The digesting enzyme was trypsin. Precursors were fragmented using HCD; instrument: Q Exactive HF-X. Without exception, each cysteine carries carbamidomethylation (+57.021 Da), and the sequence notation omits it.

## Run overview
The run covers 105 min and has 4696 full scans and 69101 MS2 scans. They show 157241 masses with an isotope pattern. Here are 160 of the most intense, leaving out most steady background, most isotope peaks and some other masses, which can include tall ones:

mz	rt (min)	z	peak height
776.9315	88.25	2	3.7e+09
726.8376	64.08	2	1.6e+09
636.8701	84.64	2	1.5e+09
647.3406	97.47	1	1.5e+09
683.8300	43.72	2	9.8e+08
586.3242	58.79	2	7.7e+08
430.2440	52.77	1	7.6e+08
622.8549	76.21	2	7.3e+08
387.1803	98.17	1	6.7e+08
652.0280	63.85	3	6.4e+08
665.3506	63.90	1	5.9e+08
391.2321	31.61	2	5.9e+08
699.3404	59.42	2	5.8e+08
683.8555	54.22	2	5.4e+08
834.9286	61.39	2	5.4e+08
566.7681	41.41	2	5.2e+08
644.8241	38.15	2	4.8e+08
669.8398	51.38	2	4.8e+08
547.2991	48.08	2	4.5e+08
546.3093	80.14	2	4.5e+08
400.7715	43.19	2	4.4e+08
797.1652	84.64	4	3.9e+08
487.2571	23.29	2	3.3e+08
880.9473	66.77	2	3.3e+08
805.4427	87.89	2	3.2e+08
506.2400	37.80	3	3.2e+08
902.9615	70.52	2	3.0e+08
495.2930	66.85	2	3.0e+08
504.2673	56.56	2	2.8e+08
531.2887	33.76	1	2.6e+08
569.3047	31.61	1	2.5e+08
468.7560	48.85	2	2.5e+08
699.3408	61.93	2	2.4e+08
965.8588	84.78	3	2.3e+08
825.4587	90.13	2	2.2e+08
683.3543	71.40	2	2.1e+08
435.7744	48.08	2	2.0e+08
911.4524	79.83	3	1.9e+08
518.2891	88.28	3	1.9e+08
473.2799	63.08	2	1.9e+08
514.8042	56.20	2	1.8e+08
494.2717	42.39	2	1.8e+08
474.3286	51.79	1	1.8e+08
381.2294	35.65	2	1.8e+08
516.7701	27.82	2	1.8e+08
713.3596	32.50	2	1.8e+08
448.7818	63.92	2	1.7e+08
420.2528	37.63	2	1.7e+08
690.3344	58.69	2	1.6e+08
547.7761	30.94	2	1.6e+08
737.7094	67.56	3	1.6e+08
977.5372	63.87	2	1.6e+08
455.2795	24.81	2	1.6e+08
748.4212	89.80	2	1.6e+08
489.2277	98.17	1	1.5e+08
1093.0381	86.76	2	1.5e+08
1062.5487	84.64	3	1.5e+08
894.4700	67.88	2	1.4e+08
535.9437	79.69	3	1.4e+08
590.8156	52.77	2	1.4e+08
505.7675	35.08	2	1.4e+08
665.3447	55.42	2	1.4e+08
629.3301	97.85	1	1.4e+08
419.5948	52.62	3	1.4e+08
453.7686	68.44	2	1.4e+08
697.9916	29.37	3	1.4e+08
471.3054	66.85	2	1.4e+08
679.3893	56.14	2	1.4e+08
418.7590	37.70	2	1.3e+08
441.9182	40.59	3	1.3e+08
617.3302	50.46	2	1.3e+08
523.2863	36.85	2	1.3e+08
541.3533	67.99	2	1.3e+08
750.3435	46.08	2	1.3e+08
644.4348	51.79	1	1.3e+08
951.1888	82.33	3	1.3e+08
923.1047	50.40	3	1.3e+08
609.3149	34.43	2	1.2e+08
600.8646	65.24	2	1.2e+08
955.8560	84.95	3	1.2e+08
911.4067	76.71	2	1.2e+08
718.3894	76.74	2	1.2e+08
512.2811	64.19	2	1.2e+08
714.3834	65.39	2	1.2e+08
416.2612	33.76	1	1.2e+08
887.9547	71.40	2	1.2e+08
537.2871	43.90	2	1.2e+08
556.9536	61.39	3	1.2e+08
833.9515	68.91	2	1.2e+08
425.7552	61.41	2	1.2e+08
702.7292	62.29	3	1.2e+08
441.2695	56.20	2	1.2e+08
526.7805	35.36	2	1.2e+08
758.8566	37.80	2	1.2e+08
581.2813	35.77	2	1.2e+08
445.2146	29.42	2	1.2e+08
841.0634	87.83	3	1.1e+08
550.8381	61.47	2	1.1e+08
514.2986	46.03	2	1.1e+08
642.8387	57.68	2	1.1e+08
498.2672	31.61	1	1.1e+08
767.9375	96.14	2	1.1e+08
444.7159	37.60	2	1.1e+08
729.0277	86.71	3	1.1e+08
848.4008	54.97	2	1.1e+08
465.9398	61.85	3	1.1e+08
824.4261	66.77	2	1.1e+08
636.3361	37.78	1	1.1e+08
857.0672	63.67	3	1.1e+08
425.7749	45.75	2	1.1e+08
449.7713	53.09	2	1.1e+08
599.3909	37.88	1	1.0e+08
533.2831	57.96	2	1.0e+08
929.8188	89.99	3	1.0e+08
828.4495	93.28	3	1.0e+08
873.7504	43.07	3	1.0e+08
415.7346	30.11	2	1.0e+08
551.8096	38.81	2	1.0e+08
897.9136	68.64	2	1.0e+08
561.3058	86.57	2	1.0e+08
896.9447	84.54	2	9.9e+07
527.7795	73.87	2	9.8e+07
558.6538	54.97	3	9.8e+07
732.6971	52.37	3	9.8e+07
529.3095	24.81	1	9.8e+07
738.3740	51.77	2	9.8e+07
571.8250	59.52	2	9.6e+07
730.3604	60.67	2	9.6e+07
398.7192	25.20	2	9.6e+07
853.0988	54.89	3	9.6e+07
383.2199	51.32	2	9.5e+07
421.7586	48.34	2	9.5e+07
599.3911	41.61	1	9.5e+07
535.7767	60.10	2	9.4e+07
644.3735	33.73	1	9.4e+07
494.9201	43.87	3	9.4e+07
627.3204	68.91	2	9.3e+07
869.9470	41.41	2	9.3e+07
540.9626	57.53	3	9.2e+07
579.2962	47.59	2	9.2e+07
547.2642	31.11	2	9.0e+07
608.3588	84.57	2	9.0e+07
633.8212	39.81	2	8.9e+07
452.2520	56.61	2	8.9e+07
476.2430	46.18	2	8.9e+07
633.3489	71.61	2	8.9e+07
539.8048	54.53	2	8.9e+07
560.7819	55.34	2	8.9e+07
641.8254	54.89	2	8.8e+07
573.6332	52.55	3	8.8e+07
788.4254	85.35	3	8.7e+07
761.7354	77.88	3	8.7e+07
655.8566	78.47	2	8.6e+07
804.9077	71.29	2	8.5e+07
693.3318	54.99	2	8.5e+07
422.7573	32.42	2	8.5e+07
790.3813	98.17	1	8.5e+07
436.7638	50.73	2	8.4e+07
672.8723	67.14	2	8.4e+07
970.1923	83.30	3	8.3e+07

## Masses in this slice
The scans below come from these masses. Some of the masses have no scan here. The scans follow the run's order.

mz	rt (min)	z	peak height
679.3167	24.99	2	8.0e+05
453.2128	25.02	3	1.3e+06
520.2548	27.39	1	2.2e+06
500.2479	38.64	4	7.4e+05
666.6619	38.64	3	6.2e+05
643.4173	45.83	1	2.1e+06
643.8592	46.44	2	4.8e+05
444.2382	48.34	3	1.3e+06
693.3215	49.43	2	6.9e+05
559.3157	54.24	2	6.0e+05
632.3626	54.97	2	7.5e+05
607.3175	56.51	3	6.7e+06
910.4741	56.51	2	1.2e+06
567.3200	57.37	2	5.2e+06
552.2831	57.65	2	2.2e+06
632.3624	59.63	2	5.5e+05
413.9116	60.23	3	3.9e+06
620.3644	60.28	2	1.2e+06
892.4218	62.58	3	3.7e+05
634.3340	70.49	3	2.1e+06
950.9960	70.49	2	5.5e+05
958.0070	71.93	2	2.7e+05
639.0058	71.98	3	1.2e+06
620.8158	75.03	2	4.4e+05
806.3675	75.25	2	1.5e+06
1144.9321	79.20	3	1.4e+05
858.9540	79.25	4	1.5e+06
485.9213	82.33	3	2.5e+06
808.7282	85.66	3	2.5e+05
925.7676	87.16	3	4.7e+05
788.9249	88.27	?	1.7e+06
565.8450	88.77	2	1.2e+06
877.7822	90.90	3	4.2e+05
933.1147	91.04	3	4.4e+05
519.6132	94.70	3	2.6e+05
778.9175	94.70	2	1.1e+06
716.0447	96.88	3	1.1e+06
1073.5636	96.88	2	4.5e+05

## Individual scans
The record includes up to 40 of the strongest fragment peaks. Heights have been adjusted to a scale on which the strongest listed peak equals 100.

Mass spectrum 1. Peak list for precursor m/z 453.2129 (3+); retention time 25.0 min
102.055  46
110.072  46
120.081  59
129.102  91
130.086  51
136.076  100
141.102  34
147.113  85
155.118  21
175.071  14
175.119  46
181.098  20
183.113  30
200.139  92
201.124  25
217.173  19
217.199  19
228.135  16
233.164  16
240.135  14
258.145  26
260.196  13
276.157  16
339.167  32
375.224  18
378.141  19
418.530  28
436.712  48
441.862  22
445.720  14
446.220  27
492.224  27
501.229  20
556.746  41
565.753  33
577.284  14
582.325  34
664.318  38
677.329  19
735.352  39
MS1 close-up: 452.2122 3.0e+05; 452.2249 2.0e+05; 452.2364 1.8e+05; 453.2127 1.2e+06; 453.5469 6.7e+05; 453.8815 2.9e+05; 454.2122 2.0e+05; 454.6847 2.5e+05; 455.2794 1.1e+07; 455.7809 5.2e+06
Interpretation: NIEEHASSDVEK
Confidence in the match: confident, 99%
Assigned peaks: 200.139 = a2, 129.102 = y1-H2O, 147.113 = y1, 130.086 = y1-NH3, 436.712 = y8^2, 102.055 = Imm-E, 110.072 = Imm-H, 556.746 = y10-H2O^2, 735.352 = y7, 664.318 = y6, 565.753 = y10^2, 339.167 = b3-H2O, 492.224 = y9-H2O^2, 258.145 = y2-H2O, 501.229 = y9^2, 375.224 = y3, 276.157 = y2, 228.135 = b2, 175.071 = internal SS, 577.284 = y5

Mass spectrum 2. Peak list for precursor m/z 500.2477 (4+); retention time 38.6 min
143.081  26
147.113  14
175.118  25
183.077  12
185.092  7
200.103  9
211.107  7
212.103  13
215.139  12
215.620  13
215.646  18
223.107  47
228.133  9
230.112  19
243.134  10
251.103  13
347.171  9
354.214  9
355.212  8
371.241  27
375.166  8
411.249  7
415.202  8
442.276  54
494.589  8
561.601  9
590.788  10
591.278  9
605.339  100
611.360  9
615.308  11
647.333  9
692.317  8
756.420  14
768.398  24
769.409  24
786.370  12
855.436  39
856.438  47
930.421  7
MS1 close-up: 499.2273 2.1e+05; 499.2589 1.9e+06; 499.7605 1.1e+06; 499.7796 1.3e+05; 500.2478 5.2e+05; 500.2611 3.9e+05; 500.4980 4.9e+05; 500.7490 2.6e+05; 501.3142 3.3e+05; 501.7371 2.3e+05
Interpretation: VQAQYDIHITHTSDNQK
Confidence in the match: probable, 90%
Assigned peaks: 147.113 = y1, 786.370 = y13^2, 590.788 = y10^2, 591.278 = y5, 228.133 = b2, 647.333 = y11^2, 692.317 = y6, 415.202 = y7^2, 930.421 = y8, 211.107 = b2-NH3

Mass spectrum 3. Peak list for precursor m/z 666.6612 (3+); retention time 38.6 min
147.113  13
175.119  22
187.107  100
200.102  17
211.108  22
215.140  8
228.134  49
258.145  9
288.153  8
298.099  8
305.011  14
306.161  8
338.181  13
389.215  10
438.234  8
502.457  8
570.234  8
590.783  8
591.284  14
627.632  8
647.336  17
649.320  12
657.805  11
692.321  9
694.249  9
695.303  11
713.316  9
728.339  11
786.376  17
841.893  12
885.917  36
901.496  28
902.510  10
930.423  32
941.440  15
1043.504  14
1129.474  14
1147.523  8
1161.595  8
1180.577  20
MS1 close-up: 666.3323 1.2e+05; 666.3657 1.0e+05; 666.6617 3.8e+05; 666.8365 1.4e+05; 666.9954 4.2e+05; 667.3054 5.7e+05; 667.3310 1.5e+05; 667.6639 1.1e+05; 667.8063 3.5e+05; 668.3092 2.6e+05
The same neutral mass as scan 2, in a different charge state and at about the same time. Recurring here: that scan's b2, y1, y5, y6, y8, y10^2, y11^2 and y13^2.
Interpretation: VQAQYDIHITHTSDNQK
Confidence in the match: confident, 99%
Assigned peaks: 228.134 = b2, 885.917 = y15^2, 930.423 = y8, 211.108 = b2-NH3, 1180.577 = y10, 200.102 = internal QA, 647.336 = y11^2, 786.376 = y13^2, 941.440 = y16-NH3^2, 1043.504 = y9, 591.284 = y5, 147.113 = y1, 841.893 = y14-NH3^2, 389.215 = y3, 258.145 = y2-NH3, 692.321 = y6, 215.140 = internal IT, 590.783 = y10^2

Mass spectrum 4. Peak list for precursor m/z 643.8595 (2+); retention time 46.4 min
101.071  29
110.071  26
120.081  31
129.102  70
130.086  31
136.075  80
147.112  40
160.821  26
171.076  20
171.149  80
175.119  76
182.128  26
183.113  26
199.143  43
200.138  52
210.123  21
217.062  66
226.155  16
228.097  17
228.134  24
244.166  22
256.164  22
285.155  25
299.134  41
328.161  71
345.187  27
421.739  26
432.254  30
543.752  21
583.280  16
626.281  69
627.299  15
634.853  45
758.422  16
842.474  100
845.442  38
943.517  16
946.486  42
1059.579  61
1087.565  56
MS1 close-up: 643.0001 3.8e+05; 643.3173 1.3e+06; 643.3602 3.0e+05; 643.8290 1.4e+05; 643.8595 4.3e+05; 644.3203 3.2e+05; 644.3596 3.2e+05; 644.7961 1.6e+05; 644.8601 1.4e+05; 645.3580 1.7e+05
Interpretation: VVGSTPSSVSPLR with an M+1 precursor
Confidence in the match: likely, 75%
Assigned peaks: 842.474 = y8, 171.149 = a2, 175.119 = y1, 1087.565 = y11, 199.143 = b2, 421.739 = y8^2, 256.164 = b3, 943.517 = y9

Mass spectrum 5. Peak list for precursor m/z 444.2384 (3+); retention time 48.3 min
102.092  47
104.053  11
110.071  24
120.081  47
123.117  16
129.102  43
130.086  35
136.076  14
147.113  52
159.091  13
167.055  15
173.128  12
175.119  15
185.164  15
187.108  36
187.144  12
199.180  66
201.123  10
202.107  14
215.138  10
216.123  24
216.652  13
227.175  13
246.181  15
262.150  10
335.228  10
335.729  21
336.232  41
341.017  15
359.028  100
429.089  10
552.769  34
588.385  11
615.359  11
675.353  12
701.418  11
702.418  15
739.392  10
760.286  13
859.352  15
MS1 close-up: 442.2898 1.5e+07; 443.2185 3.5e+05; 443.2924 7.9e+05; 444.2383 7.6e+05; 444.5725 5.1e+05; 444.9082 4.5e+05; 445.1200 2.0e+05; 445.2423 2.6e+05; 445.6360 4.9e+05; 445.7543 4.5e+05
Interpretation: LISSDGHEFVVK
Confidence in the match: probable, 90%
Assigned peaks: 199.180 = a2, 147.113 = y1, 120.081 = Imm-F, 129.102 = y1-H2O, 130.086 = y1-NH3, 552.769 = y10^2, 110.071 = Imm-H, 246.181 = y2, 227.175 = b2, 173.128 = y3^2

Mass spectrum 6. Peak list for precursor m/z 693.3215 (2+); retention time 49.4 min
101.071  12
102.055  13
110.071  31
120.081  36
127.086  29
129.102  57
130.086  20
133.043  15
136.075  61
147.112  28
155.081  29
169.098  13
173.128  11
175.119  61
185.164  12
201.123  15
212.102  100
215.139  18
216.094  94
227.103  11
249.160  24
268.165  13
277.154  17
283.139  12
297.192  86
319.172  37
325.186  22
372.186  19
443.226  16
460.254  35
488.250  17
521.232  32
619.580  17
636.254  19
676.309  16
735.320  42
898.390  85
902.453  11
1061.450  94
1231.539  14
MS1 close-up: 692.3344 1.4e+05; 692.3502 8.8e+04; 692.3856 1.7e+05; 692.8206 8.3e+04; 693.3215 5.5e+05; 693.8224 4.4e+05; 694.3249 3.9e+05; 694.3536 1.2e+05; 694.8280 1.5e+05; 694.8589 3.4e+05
Interpretation: GPGLYYVDSDGSR
Confidence in the match: confident, 99%
Assigned peaks: 212.102 = b3, 1061.450 = y9, 297.192 = a4, 898.390 = y8, 136.075 = Imm-Y, 175.119 = y1, 735.320 = y7, 319.172 = y3, 460.254 = a5, 521.232 = y5, 127.086 = a2, 155.081 = b2, 249.160 = internal LY-CO, 325.186 = b4, 636.254 = y6, 488.250 = b5, 277.154 = internal LY, 268.165 = internal PGL

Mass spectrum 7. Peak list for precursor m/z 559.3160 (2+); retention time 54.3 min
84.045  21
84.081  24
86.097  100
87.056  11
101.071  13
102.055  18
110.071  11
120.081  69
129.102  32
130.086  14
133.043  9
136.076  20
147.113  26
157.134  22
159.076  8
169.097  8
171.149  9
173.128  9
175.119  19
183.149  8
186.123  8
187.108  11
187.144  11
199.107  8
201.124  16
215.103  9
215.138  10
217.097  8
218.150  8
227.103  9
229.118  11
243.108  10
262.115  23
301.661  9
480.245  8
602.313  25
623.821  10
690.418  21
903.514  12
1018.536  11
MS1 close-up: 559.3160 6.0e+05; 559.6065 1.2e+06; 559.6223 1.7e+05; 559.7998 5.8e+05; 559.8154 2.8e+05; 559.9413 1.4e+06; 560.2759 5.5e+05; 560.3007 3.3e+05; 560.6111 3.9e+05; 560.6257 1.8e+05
Interpretation: VDGGVTSLTLR
Confidence in the match: probable, 90%
Assigned peaks: 86.097 = Imm-L/I, 690.418 = y6, 175.119 = y1, 903.514 = y9, 1018.536 = y10, 187.108 = a2, 215.103 = b2

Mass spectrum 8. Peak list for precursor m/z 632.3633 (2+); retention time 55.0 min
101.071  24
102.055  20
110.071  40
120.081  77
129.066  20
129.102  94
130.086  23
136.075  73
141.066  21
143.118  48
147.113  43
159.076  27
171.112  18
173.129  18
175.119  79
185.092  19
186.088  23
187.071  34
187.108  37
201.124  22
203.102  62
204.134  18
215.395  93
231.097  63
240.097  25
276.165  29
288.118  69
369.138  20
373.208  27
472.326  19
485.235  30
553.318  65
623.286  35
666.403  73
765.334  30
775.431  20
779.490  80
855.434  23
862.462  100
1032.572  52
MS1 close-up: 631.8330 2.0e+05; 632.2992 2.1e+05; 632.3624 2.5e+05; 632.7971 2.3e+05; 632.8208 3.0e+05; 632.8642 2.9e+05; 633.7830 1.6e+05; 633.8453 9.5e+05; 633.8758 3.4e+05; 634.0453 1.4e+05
Interpretation: ADANLILHQLR
Confidence in the match: confident, 99%
Assigned peaks: 779.490 = y6, 175.119 = y1, 666.403 = y5, 553.318 = y4, 110.071 = Imm-H, 187.071 = b2, 485.235 = b5, 159.076 = a2, 240.097 = b3-H2O, 101.071 = Imm-Q

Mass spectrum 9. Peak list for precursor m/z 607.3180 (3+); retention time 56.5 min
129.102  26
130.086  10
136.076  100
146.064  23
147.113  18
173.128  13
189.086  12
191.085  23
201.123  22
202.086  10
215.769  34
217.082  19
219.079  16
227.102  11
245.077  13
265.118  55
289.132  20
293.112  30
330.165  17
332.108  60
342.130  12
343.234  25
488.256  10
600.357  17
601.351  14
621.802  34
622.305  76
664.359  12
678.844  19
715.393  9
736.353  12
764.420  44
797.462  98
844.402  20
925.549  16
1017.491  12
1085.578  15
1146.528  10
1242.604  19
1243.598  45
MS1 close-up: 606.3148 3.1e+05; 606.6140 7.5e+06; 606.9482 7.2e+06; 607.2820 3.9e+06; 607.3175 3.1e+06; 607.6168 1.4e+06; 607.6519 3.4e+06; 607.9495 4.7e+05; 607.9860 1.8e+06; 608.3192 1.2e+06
Interpretation: YESLELCKPVLQQGR
Confidence in the match: confident, 99%
Assigned peaks: 136.076 = Imm-Y, 797.462 = y7, 265.118 = a2, 764.420 = y13^2, 293.112 = b2, 330.165 = internal ESL, 925.549 = y8, 1085.578 = y9, 664.359 = y11^2, 488.256 = y4

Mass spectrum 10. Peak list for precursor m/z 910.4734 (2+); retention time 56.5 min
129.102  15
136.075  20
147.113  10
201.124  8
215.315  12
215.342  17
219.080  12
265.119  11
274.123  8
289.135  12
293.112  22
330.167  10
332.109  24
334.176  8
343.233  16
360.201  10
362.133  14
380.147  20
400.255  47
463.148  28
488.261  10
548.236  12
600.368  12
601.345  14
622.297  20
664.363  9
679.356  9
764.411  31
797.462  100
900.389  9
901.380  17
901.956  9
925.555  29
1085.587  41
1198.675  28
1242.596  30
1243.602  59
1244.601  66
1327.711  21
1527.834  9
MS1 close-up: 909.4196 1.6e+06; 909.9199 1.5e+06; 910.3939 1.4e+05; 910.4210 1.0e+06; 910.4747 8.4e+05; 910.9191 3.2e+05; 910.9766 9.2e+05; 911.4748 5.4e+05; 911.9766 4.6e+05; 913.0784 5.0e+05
Same neutral mass as scan 9, at another charge and at about the same time. The peaks in common include scan 9's b2, y4, y7, y8, y9, y11^2 and y13^2.
Interpretation: YESLELCKPVLQQGR
Confidence in the match: confident, 99%
Assigned peaks: 797.462 = y7, 1085.587 = y9, 764.411 = y13^2, 925.555 = y8, 1198.675 = y10, 293.112 = b2, 1327.711 = y11, 136.075 = Imm-Y, 380.147 = b3, 362.133 = b3-H2O, 601.345 = y5, 289.135 = internal CK, 265.119 = a2, 360.201 = y3, 330.167 = internal ESL, 488.261 = y4, 901.956 = parent-NH3^2, 1527.834 = y13, 664.363 = y11^2, 274.123 = internal LC, 201.124 = internal SL

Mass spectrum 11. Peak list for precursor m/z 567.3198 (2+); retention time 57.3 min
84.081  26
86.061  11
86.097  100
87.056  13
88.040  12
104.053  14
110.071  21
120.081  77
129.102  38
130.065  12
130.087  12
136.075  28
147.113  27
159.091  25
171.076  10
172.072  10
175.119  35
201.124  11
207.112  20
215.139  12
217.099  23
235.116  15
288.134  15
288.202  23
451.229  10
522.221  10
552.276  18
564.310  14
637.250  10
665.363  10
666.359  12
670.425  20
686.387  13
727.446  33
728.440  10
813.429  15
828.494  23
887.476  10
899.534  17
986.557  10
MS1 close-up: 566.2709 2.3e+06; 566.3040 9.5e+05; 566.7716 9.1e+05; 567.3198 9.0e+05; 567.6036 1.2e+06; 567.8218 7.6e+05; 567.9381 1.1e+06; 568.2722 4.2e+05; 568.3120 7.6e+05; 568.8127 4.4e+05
Interpretation: FSATGPVVSIR
Confidence in the match: confident, 99%
Assigned peaks: 86.097 = Imm-L/I, 120.081 = Imm-F, 175.119 = y1, 727.446 = y7, 288.202 = y2, 828.494 = y8, 217.099 = b2-H2O, 670.425 = y6, 207.112 = a2, 899.534 = y9, 288.134 = b3-H2O, 201.124 = internal SI, 986.557 = y10

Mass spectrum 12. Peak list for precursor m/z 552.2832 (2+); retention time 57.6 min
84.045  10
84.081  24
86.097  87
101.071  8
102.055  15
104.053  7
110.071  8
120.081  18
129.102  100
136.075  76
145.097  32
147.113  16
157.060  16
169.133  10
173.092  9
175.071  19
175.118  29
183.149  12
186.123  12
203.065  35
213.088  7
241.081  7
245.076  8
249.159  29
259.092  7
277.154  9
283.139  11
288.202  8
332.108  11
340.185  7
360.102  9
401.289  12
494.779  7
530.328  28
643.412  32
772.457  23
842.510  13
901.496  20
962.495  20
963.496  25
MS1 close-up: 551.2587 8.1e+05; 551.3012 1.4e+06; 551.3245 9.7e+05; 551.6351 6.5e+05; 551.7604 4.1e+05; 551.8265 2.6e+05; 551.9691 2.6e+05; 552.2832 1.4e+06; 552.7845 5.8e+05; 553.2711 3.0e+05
Interpretation: SDEELELIR
Confidence in the match: confident, 99%
Assigned peaks: 86.097 = Imm-L/I, 203.065 = b2, 643.412 = y5, 175.118 = y1, 530.328 = y4, 772.457 = y6, 901.496 = y7, 175.071 = a2, 102.055 = Imm-E, 401.289 = y3, 332.108 = b3, 84.045 = Imm-E-H2O, 288.202 = y2

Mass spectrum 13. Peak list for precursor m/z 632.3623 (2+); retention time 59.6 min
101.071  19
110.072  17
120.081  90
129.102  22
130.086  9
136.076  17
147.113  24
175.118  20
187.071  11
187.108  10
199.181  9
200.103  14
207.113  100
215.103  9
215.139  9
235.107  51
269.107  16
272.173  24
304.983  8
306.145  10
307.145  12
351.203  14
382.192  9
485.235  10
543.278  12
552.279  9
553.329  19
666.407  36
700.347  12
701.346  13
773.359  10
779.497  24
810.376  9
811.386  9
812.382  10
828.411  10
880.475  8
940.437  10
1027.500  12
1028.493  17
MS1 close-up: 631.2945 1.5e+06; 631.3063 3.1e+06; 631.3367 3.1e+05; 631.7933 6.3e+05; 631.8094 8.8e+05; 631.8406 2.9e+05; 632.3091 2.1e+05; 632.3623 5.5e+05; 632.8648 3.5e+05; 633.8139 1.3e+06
The same precursor as scan 8, but 5 min later. Shared peaks include that scan's b2, b5, y1, y4, y5 and y6.
Interpretation: ADANLILHQLR
Confidence in the match: confident, 99%
Assigned peaks: 666.407 = y5, 779.497 = y6, 175.118 = y1, 553.329 = y4, 101.071 = Imm-Q, 110.072 = Imm-H, 187.071 = b2, 485.235 = b5

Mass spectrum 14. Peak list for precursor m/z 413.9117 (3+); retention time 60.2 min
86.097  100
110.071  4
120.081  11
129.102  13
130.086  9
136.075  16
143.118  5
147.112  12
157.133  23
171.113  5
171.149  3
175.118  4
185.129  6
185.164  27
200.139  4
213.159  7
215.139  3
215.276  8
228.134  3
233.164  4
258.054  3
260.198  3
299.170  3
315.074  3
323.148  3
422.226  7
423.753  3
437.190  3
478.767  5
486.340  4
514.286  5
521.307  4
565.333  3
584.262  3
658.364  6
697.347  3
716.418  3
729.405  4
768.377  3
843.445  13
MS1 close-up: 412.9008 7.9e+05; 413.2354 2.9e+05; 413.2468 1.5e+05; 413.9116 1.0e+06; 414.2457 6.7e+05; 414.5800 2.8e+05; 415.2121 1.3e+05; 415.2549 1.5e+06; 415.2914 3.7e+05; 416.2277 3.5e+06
Interpretation: IVAINAHNFLK
Confidence in the match: confident, 99%
Assigned peaks: 86.097 = Imm-L/I, 185.164 = a2, 157.133 = internal AI-CO, 843.445 = y7, 129.102 = y1-H2O, 147.112 = y1, 120.081 = Imm-F, 130.086 = y1-NH3, 213.159 = b2, 422.226 = y7^2, 658.364 = y5, 185.129 = internal AI, 514.286 = y9^2, 171.113 = internal VA, 478.767 = y8^2, 143.118 = internal VA-CO, 200.139 = internal IN-CO, 110.071 = Imm-H, 729.405 = y6, 521.307 = y4, 299.170 = internal AIN, 228.134 = internal IN, 565.333 = b6-NH3, 260.198 = y2, 323.148 = internal NAH, 437.190 = internal NAHN

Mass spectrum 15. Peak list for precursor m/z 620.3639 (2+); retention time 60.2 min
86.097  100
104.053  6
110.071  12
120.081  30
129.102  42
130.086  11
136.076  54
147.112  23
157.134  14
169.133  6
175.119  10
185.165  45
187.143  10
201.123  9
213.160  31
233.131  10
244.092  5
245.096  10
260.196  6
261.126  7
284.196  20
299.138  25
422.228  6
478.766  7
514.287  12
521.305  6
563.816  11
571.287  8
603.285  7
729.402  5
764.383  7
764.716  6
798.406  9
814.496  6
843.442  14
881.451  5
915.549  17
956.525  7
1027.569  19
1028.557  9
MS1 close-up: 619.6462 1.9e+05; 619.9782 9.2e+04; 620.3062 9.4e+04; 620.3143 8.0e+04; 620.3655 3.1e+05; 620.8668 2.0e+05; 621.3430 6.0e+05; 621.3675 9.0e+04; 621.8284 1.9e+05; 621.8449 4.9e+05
The same neutral mass as scan 14, at another charge and at about the same time. Shared peaks include that scan's y1, y2, y4, y6, y7, y7^2, y8^2 and y9^2.
Interpretation: IVAINAHNFLK
Confidence in the match: confident, 99%
Assigned peaks: 86.097 = Imm-L/I, 185.165 = a2, 129.102 = y1-H2O, 213.160 = b2, 120.081 = Imm-F, 147.112 = y1, 284.196 = b3, 1027.569 = y9, 843.442 = y7, 514.287 = y9^2, 110.071 = Imm-H, 130.086 = y1-NH3, 563.816 = y10^2, 956.525 = y8, 478.766 = y8^2, 260.196 = y2, 422.228 = y7^2, 521.305 = y4, 729.402 = y6

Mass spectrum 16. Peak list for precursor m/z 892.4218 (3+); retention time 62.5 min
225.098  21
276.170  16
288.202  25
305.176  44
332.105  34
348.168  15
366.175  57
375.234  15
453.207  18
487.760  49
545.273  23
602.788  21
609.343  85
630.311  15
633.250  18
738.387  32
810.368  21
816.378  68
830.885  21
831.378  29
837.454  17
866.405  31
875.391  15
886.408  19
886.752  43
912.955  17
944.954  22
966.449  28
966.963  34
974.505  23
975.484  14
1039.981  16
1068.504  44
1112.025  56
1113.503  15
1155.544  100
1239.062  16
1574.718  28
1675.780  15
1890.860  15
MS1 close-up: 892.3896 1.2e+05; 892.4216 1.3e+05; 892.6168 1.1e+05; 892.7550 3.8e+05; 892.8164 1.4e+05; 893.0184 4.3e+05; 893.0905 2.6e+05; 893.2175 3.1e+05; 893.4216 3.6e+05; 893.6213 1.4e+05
Interpretation: DLHSSGFSLAGGQVDDDQPFRPSSR
Confidence in the match: probable, 90%
Assigned peaks: 1155.544 = y22^2, 816.378 = y23^3, 366.175 = b3, 1112.025 = y21^2, 487.760 = y8^2, 1068.504 = y20^2, 886.752 = parent-NH3^3, 866.405 = y16^2, 966.449 = y18^2, 974.505 = y8, 545.273 = y9^2, 225.098 = internal HS, 602.788 = y10^2, 830.885 = y15^2, 886.408 = parent-H2O^3, 453.207 = b4, 1039.981 = y19^2, 348.168 = b3-H2O

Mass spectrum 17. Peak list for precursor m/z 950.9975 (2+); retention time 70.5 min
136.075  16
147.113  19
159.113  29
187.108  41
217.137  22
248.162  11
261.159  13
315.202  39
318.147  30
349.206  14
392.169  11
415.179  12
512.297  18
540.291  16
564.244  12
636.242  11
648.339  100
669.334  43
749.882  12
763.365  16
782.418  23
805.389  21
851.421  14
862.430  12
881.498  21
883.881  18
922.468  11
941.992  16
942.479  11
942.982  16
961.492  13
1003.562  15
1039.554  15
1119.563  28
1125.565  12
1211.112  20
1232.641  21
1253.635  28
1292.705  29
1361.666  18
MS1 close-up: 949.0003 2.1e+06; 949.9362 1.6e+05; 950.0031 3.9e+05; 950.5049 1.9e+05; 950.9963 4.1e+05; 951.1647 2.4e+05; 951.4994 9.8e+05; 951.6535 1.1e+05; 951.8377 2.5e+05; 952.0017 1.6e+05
Interpretation: IFAAHELSAVVDPAMTTK
Confidence in the match: confident, 99%
Assigned peaks: 648.339 = y6, 669.334 = b6, 1253.635 = b12, 1119.563 = y11, 782.418 = b7, 1232.641 = y12, 147.113 = y1, 512.297 = a5, 763.365 = y7, 941.992 = parent-H2O^2, 942.982 = parent-NH3^2 13C, 540.291 = b5, 1039.554 = b10, 349.206 = y3, 261.159 = b2, 961.492 = y9, 749.882 = y14^2, 862.430 = y8, 942.479 = parent-NH3^2, 922.468 = b9-H2O, 248.162 = y2

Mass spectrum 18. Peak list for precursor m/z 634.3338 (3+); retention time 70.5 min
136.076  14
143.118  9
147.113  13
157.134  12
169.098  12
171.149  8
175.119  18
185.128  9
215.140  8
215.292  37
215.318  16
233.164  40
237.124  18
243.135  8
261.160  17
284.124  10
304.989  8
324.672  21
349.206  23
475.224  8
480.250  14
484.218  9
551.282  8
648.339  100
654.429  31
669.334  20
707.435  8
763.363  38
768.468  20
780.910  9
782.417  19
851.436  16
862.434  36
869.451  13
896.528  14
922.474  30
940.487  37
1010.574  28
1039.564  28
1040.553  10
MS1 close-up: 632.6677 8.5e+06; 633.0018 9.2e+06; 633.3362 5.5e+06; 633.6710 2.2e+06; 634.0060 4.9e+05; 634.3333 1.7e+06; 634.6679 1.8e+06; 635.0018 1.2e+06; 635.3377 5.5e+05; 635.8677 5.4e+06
The same neutral mass as scan 17, at another charge and at about the same time. Shared peaks include scan 17's b6, b7, b10, y1, y3, y6, y7 and y8.
Interpretation: IFAAHELSAVVDPAMTTK
Confidence in the match: confident, 99%
Assigned peaks: 648.339 = y6, 233.164 = a2, 763.363 = y7, 940.487 = b9, 862.434 = y8, 922.474 = b9-H2O, 1039.564 = b10, 349.206 = y3, 324.672 = y6^2, 669.334 = b6, 782.417 = b7, 261.160 = b2, 851.436 = b8-H2O, 480.250 = y4, 869.451 = b8, 147.113 = y1, 169.098 = internal PA, 284.124 = internal DPA, 551.282 = y5, 243.135 = internal EL, 215.140 = internal EL-CO

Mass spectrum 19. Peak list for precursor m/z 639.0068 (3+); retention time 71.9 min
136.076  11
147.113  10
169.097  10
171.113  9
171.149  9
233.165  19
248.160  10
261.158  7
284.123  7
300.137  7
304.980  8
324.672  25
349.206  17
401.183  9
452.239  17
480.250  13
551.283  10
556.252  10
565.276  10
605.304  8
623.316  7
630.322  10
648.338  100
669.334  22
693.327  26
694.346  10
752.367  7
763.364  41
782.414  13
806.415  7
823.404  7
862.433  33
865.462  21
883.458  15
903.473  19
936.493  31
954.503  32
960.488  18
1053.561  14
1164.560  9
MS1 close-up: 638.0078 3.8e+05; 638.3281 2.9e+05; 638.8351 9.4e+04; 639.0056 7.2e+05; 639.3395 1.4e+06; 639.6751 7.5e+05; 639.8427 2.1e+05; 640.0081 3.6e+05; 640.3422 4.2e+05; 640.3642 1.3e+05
Interpretation: unidentified

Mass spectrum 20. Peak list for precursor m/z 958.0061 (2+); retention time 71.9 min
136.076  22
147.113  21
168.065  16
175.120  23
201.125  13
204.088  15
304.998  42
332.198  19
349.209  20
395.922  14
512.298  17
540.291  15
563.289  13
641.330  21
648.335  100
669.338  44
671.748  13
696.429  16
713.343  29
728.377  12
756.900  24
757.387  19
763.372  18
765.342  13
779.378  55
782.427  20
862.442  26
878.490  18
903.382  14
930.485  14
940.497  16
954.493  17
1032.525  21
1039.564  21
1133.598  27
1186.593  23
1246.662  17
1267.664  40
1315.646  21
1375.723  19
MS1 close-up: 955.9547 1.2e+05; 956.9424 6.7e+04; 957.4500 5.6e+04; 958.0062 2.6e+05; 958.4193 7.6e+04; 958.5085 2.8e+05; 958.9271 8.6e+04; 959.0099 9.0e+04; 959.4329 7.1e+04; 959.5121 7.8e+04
Interpretation: none found

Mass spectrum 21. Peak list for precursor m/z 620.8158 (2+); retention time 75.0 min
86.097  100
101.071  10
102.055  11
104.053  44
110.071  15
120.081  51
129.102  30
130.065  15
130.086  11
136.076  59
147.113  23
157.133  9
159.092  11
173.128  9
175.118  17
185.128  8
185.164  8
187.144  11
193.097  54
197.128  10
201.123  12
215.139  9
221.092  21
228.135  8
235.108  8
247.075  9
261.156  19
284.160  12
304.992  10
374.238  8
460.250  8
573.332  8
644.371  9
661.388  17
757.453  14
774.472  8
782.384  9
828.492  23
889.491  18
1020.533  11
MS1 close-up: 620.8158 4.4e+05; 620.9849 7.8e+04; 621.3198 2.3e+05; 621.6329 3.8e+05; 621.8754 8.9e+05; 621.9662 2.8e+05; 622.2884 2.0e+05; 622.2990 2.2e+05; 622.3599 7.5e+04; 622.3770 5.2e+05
Interpretation: GYMDLSSLINK
Confidence in the match: confident, 99%
Assigned peaks: 86.097 = Imm-L/I, 136.076 = Imm-Y, 193.097 = a2, 104.053 = Imm-M, 129.102 = y1-H2O, 147.113 = y1, 221.092 = b2, 261.156 = y2, 889.491 = y8, 661.388 = y6, 757.453 = y7-NH3, 201.123 = internal LS, 130.086 = y1-NH3, 1020.533 = y9, 173.128 = internal LS-CO, 247.075 = internal MD, 228.135 = internal IN, 774.472 = y7, 374.238 = y3

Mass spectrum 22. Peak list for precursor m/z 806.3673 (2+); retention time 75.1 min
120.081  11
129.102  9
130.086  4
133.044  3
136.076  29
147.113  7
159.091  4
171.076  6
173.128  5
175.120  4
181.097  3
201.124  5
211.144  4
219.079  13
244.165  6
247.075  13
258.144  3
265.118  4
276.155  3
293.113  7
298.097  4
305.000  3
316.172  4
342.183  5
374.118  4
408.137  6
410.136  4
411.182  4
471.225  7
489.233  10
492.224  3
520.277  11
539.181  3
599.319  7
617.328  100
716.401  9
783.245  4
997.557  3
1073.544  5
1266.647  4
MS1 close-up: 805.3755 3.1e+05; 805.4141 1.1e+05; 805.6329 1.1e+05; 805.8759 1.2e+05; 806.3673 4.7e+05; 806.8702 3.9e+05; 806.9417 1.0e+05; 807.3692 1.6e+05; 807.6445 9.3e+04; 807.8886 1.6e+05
Interpretation: DMYEDELVPPFEK
Confidence in the match: confident, 99%
Assigned peaks: 617.328 = y5, 136.076 = Imm-Y, 219.079 = a2, 247.075 = b2, 520.277 = y4, 120.081 = Imm-F, 716.401 = y6, 129.102 = y1-H2O, 147.113 = y1, 599.319 = y5-H2O, 471.225 = internal PPFE, 293.113 = internal YE, 408.137 = internal YED, 1073.544 = y9, 342.183 = internal PPF, 265.118 = internal YE-CO, 783.245 = b6, 374.118 = internal EDE, 410.136 = b3, 130.086 = y1-NH3, 258.144 = y2-H2O, 276.155 = y2, 539.181 = b4

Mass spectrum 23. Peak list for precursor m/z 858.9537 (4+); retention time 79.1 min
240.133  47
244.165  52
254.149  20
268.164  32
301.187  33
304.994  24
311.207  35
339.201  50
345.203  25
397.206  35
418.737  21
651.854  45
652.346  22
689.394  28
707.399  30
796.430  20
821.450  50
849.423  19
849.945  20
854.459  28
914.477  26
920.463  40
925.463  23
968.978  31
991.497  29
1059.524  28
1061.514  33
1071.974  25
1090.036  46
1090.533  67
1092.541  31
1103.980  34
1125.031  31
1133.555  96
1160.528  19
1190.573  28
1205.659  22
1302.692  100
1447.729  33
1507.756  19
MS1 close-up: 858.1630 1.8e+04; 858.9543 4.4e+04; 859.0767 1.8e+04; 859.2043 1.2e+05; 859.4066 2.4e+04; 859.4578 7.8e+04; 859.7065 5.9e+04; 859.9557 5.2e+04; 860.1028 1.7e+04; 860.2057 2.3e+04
Interpretation: TVPAAVPGITFLSGGQSEEEASVNLNAINKHPGK
Confidence in the match: probable, 90%
Assigned peaks: 1133.555 = y22^2, 1090.533 = y21^2 13C, 339.201 = internal VPAA, 240.133 = internal PAA, 1090.036 = y21^2, 301.187 = y3, 1061.514 = y20^2, 1447.729 = y28^2, 268.164 = internal VPA, 968.978 = y18^2, 1125.031 = y22-NH3^2, 854.459 = parent-H2O^4, 925.463 = y17^2, 1205.659 = y11, 254.149 = internal VPG, 796.430 = y15^2

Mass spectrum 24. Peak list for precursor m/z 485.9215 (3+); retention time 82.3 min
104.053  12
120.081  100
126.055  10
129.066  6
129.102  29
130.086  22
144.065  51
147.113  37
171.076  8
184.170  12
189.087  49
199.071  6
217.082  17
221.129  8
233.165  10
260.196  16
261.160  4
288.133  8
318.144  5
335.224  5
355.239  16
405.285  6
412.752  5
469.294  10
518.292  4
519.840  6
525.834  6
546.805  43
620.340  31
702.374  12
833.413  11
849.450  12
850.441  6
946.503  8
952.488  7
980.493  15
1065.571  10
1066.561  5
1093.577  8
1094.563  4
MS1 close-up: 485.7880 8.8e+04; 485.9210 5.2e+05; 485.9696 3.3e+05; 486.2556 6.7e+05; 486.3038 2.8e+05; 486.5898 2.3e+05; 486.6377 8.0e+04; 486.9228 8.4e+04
Interpretation: DTFGVR[+14.0157]PMFMLK
Confidence in the match: unlikely, 35%
Assigned peaks: 120.081 = Imm-F, 189.087 = a2, 546.805 = y9^2, 147.113 = y1, 620.340 = y10^2, 129.102 = y1-H2O, 130.086 = y1-NH3, 217.082 = b2, 260.196 = y2, 104.053 = Imm-M, 199.071 = b2-H2O, 518.292 = y8^2

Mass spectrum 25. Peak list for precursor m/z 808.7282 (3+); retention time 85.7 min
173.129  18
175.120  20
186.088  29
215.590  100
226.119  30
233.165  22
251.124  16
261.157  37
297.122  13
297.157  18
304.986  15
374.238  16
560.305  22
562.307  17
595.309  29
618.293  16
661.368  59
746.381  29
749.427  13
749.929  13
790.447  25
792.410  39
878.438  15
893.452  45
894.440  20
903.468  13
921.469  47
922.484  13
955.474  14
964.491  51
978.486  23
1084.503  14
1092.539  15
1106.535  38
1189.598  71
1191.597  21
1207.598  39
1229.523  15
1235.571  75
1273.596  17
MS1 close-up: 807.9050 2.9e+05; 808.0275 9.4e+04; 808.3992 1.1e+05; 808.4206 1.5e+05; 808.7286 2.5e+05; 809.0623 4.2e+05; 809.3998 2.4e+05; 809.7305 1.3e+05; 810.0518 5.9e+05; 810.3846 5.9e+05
Interpretation: RYELVMEGQEPQAFWDALGGK
Confidence in the match: confident, 99%
Assigned peaks: 1235.571 = b10, 1189.598 = y11, 661.368 = b5, 964.491 = y9, 893.452 = y8, 792.410 = b6, 1106.535 = b9, 261.157 = y3, 226.119 = internal PQ, 595.309 = y11^2, 186.088 = internal GQ, 746.381 = y7, 978.486 = b8, 560.305 = y6, 297.157 = internal PQA, 562.307 = b4, 374.238 = y4, 618.293 = b10^2, 1092.539 = y10

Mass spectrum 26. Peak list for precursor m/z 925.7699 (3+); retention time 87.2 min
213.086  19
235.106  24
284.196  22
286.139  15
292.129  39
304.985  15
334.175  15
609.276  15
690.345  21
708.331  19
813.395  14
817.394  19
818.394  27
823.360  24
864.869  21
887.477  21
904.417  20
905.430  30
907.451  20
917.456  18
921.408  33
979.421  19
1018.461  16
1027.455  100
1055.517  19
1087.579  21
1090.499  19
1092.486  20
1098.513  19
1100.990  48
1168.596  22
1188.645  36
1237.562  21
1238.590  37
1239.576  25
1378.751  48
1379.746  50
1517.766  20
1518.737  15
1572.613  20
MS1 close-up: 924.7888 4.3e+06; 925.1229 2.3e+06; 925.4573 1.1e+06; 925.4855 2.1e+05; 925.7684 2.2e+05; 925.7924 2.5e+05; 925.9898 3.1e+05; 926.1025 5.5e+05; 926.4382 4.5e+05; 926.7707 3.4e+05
Interpretation: IGIYQFPDLGVDDEDFKDVSMTDR
Confidence in the match: probable, 90%
Assigned peaks: 1027.455 = y18^2, 1100.990 = y19^2, 921.408 = y16^2, 823.360 = y7, 284.196 = b3, 1237.562 = y21-H2O^2, 864.869 = y15^2, 1092.486 = y19-NH3^2, 708.331 = y6, 1098.513 = y9, 917.456 = b8-NH3, 1018.461 = y18-H2O^2, 286.139 = internal DLG, 334.175 = internal GIY, 609.276 = y5

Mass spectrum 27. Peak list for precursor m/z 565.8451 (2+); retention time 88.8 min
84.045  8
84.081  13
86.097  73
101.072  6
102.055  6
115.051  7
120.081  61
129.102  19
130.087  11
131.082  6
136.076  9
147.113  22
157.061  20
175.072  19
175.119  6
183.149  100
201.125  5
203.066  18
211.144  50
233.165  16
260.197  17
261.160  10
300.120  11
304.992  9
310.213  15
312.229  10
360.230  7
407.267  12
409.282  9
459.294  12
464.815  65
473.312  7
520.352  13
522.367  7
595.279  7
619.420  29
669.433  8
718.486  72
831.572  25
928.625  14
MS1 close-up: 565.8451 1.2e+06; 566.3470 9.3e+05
Interpretation: SDPIVVLFIK
Confidence in the match: confident, 99%
Assigned peaks: 183.149 = internal PI-CO, 86.097 = Imm-L/I, 718.486 = y6, 464.815 = y8^2, 120.081 = Imm-F, 211.144 = internal PI, 619.420 = y5, 831.572 = y7, 147.113 = y1, 129.102 = y1-H2O, 175.072 = a2, 203.066 = b2, 260.197 = y2, 233.165 = internal LF-CO, 310.213 = y5^2, 928.625 = y8, 520.352 = y4, 84.081 = Imm-K-NH3, 407.267 = y3, 300.120 = b3, 130.087 = y1-NH3, 261.160 = internal LF, 312.229 = internal IVV, 409.282 = internal PIVV, 669.433 = internal PIVVLF, 522.367 = internal PIVVL, 360.230 = internal VLF, 473.312 = internal VLFI

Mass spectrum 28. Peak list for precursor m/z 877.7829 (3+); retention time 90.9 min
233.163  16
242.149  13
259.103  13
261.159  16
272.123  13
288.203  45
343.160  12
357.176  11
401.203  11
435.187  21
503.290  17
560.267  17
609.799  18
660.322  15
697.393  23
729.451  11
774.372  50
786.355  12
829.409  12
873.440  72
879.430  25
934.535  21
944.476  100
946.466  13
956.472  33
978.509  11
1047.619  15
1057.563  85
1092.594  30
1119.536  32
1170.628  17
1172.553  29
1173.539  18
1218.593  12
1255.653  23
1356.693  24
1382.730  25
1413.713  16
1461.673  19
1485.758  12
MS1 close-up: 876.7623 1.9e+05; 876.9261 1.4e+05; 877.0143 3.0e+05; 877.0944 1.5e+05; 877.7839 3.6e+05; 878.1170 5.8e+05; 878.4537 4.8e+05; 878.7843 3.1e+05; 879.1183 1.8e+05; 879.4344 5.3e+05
Interpretation: GLAADQTDALYVGDAILAVNQEDLR
Confidence in the match: confident, 99%
Assigned peaks: 944.476 = y8, 1057.563 = y9, 873.440 = y7, 774.372 = y6, 288.203 = y2, 956.472 = b10, 1119.536 = b11, 1356.693 = y12, 435.187 = internal YVGD, 1461.673 = b15, 1170.628 = y10, 1413.713 = y13, 660.322 = y5, 272.123 = internal VGD, 242.149 = b3, 343.160 = internal VGDA, 1218.593 = b12, 357.176 = internal GDAI, 401.203 = internal TDAL

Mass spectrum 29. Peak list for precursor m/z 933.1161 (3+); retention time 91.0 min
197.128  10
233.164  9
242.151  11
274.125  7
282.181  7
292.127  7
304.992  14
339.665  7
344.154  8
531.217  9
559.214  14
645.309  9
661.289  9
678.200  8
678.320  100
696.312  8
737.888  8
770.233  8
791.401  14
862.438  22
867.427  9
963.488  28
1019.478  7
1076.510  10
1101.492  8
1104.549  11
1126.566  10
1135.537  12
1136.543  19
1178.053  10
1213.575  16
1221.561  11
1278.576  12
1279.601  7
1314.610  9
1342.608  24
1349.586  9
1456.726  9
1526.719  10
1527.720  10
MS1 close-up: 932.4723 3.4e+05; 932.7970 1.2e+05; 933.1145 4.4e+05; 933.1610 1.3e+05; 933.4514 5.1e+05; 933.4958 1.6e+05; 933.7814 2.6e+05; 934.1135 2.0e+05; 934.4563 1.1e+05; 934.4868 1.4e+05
Interpretation: VAANSGFDVLCHALESYTAIPYNER
Confidence in the match: probable, 90%
Assigned peaks: 678.320 = y5, 963.488 = y8, 1342.608 = b13, 862.438 = y7, 1213.575 = y10, 791.401 = y6, 1278.576 = y22^2, 1221.561 = y21^2, 242.151 = b3, 1178.053 = y20^2, 1527.720 = y13 13C, 1126.566 = y9, 1526.719 = y13, 661.289 = y5-NH3, 344.154 = internal AANS, 339.665 = y5^2, 282.181 = internal AIP, 292.127 = internal SGF

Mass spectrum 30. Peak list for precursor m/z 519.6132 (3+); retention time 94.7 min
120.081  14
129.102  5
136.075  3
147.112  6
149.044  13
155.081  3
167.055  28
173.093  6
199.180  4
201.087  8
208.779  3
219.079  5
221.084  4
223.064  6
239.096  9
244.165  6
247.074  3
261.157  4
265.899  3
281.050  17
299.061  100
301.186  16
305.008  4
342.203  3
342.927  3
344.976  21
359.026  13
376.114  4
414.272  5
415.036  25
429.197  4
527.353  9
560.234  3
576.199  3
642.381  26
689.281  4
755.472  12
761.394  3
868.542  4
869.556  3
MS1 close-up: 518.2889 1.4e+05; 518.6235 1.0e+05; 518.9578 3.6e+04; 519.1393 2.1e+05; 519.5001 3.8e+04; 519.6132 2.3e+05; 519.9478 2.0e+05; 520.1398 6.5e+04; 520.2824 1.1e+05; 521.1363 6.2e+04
Interpretation: AELDMELLDLLGPK
Confidence in the match: confident, 99%
Assigned peaks: 642.381 = y6, 301.186 = y3, 755.472 = y7, 527.353 = y5, 201.087 = b2, 147.112 = y1, 173.093 = a2, 244.165 = y2, 414.272 = y4, 129.102 = y1-H2O, 376.114 = internal DME, 689.281 = b6, 868.542 = y8, 429.197 = b4, 560.234 = b5, 342.203 = internal LLD

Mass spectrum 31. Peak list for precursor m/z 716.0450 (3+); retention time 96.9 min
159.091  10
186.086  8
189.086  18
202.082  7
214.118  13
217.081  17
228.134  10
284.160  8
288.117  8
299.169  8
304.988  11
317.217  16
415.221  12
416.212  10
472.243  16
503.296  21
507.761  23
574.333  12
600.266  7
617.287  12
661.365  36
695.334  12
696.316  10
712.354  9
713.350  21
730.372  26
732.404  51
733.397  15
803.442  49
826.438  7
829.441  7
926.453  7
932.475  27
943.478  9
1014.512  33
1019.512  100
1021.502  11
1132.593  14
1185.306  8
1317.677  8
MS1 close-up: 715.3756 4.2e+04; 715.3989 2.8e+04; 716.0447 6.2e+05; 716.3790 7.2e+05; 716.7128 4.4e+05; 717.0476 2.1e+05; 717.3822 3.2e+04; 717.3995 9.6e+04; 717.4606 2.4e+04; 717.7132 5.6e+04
Interpretation: TSLNSNIVNAISEAASAWGIK
Confidence in the match: confident, 99%
Assigned peaks: 1019.512 = y10, 732.404 = y7, 803.442 = y8, 661.365 = y6, 1014.512 = b10, 932.475 = y9, 730.372 = b7, 503.296 = y4, 713.350 = b7-NH3, 189.086 = b2, 217.081 = internal SE, 317.217 = y3, 1132.593 = y11, 214.118 = internal VN, 574.333 = y5, 617.287 = b6, 159.091 = Imm-W, 228.134 = internal LN, 416.212 = b4, 712.354 = b7-H2O, 943.478 = b9, 1317.677 = y13, 299.169 = internal NAI, 288.117 = internal SEA, 186.086 = internal NA, 284.160 = b3-H2O, 600.266 = b6-NH3, 926.453 = b9-NH3, 829.441 = b8, 202.082 = internal NS

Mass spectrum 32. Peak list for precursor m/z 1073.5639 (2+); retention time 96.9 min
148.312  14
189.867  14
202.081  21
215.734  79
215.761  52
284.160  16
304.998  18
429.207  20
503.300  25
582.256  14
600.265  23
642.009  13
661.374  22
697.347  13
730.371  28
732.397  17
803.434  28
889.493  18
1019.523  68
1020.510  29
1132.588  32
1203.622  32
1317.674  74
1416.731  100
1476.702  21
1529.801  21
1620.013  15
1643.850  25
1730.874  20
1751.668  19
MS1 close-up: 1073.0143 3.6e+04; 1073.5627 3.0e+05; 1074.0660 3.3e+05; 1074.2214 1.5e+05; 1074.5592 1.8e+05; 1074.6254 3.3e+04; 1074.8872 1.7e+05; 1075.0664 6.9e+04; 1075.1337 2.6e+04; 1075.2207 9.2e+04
Same neutral mass as scan 31, at another charge and at about the same time. Recurring here: that scan's b7, y4, y6, y7, y8, y10, y11 and y13.
Interpretation: TSLNSNIVNAISEAASAWGIK
Confidence in the match: confident, 99%
Assigned peaks: 1416.731 = y14, 1317.674 = y13, 1019.523 = y10, 1132.588 = y11, 1203.622 = y12, 803.434 = y8, 730.371 = b7, 503.300 = y4, 1643.850 = b17, 600.265 = b6-NH3, 661.374 = y6, 1529.801 = y15, 202.081 = internal NS, 1730.874 = y17, 429.207 = internal LNSN, 732.397 = y7, 284.160 = b3-H2O

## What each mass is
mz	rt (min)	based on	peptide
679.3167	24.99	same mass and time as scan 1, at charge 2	NIEEHASSDVEK
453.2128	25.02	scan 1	NIEEHASSDVEK
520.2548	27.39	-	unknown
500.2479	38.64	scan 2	VQAQYDIHITHTSDNQK
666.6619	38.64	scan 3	VQAQYDIHITHTSDNQK
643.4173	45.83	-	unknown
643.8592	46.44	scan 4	VVGSTPSSVSPLR with an M+1 precursor (uncertain)
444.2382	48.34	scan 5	LISSDGHEFVVK
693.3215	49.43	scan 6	GPGLYYVDSDGSR
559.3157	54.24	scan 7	VDGGVTSLTLR
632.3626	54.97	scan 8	ADANLILHQLR
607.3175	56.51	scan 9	YESLELCKPVLQQGR
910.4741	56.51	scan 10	YESLELCKPVLQQGR
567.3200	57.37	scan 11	FSATGPVVSIR
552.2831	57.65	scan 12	SDEELELIR
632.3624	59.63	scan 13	ADANLILHQLR
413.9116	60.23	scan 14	IVAINAHNFLK
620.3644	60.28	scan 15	IVAINAHNFLK
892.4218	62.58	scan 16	DLHSSGFSLAGGQVDDDQPFRPSSR
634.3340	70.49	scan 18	IFAAHELSAVVDPAMTTK
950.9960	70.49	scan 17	IFAAHELSAVVDPAMTTK
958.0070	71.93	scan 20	unknown
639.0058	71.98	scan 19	unknown
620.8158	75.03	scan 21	GYMDLSSLINK
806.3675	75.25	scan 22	DMYEDELVPPFEK
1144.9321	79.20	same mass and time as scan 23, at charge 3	TVPAAVPGITFLSGGQSEEEASVNLNAINKHPGK
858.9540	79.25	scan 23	TVPAAVPGITFLSGGQSEEEASVNLNAINKHPGK
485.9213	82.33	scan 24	DTFGVR[+14.0157]PMFMLK (only a guess)
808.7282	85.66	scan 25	RYELVMEGQEPQAFWDALGGK
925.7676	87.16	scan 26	IGIYQFPDLGVDDEDFKDVSMTDR
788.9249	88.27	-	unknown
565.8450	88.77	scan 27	SDPIVVLFIK
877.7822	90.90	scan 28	GLAADQTDALYVGDAILAVNQEDLR
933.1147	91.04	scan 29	VAANSGFDVLCHALESYTAIPYNER
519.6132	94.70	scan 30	AELDMELLDLLGPK
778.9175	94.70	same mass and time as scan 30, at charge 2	AELDMELLDLLGPK
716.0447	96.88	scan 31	TSLNSNIVNAISEAASAWGIK
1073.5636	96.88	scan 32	TSLNSNIVNAISEAASAWGIK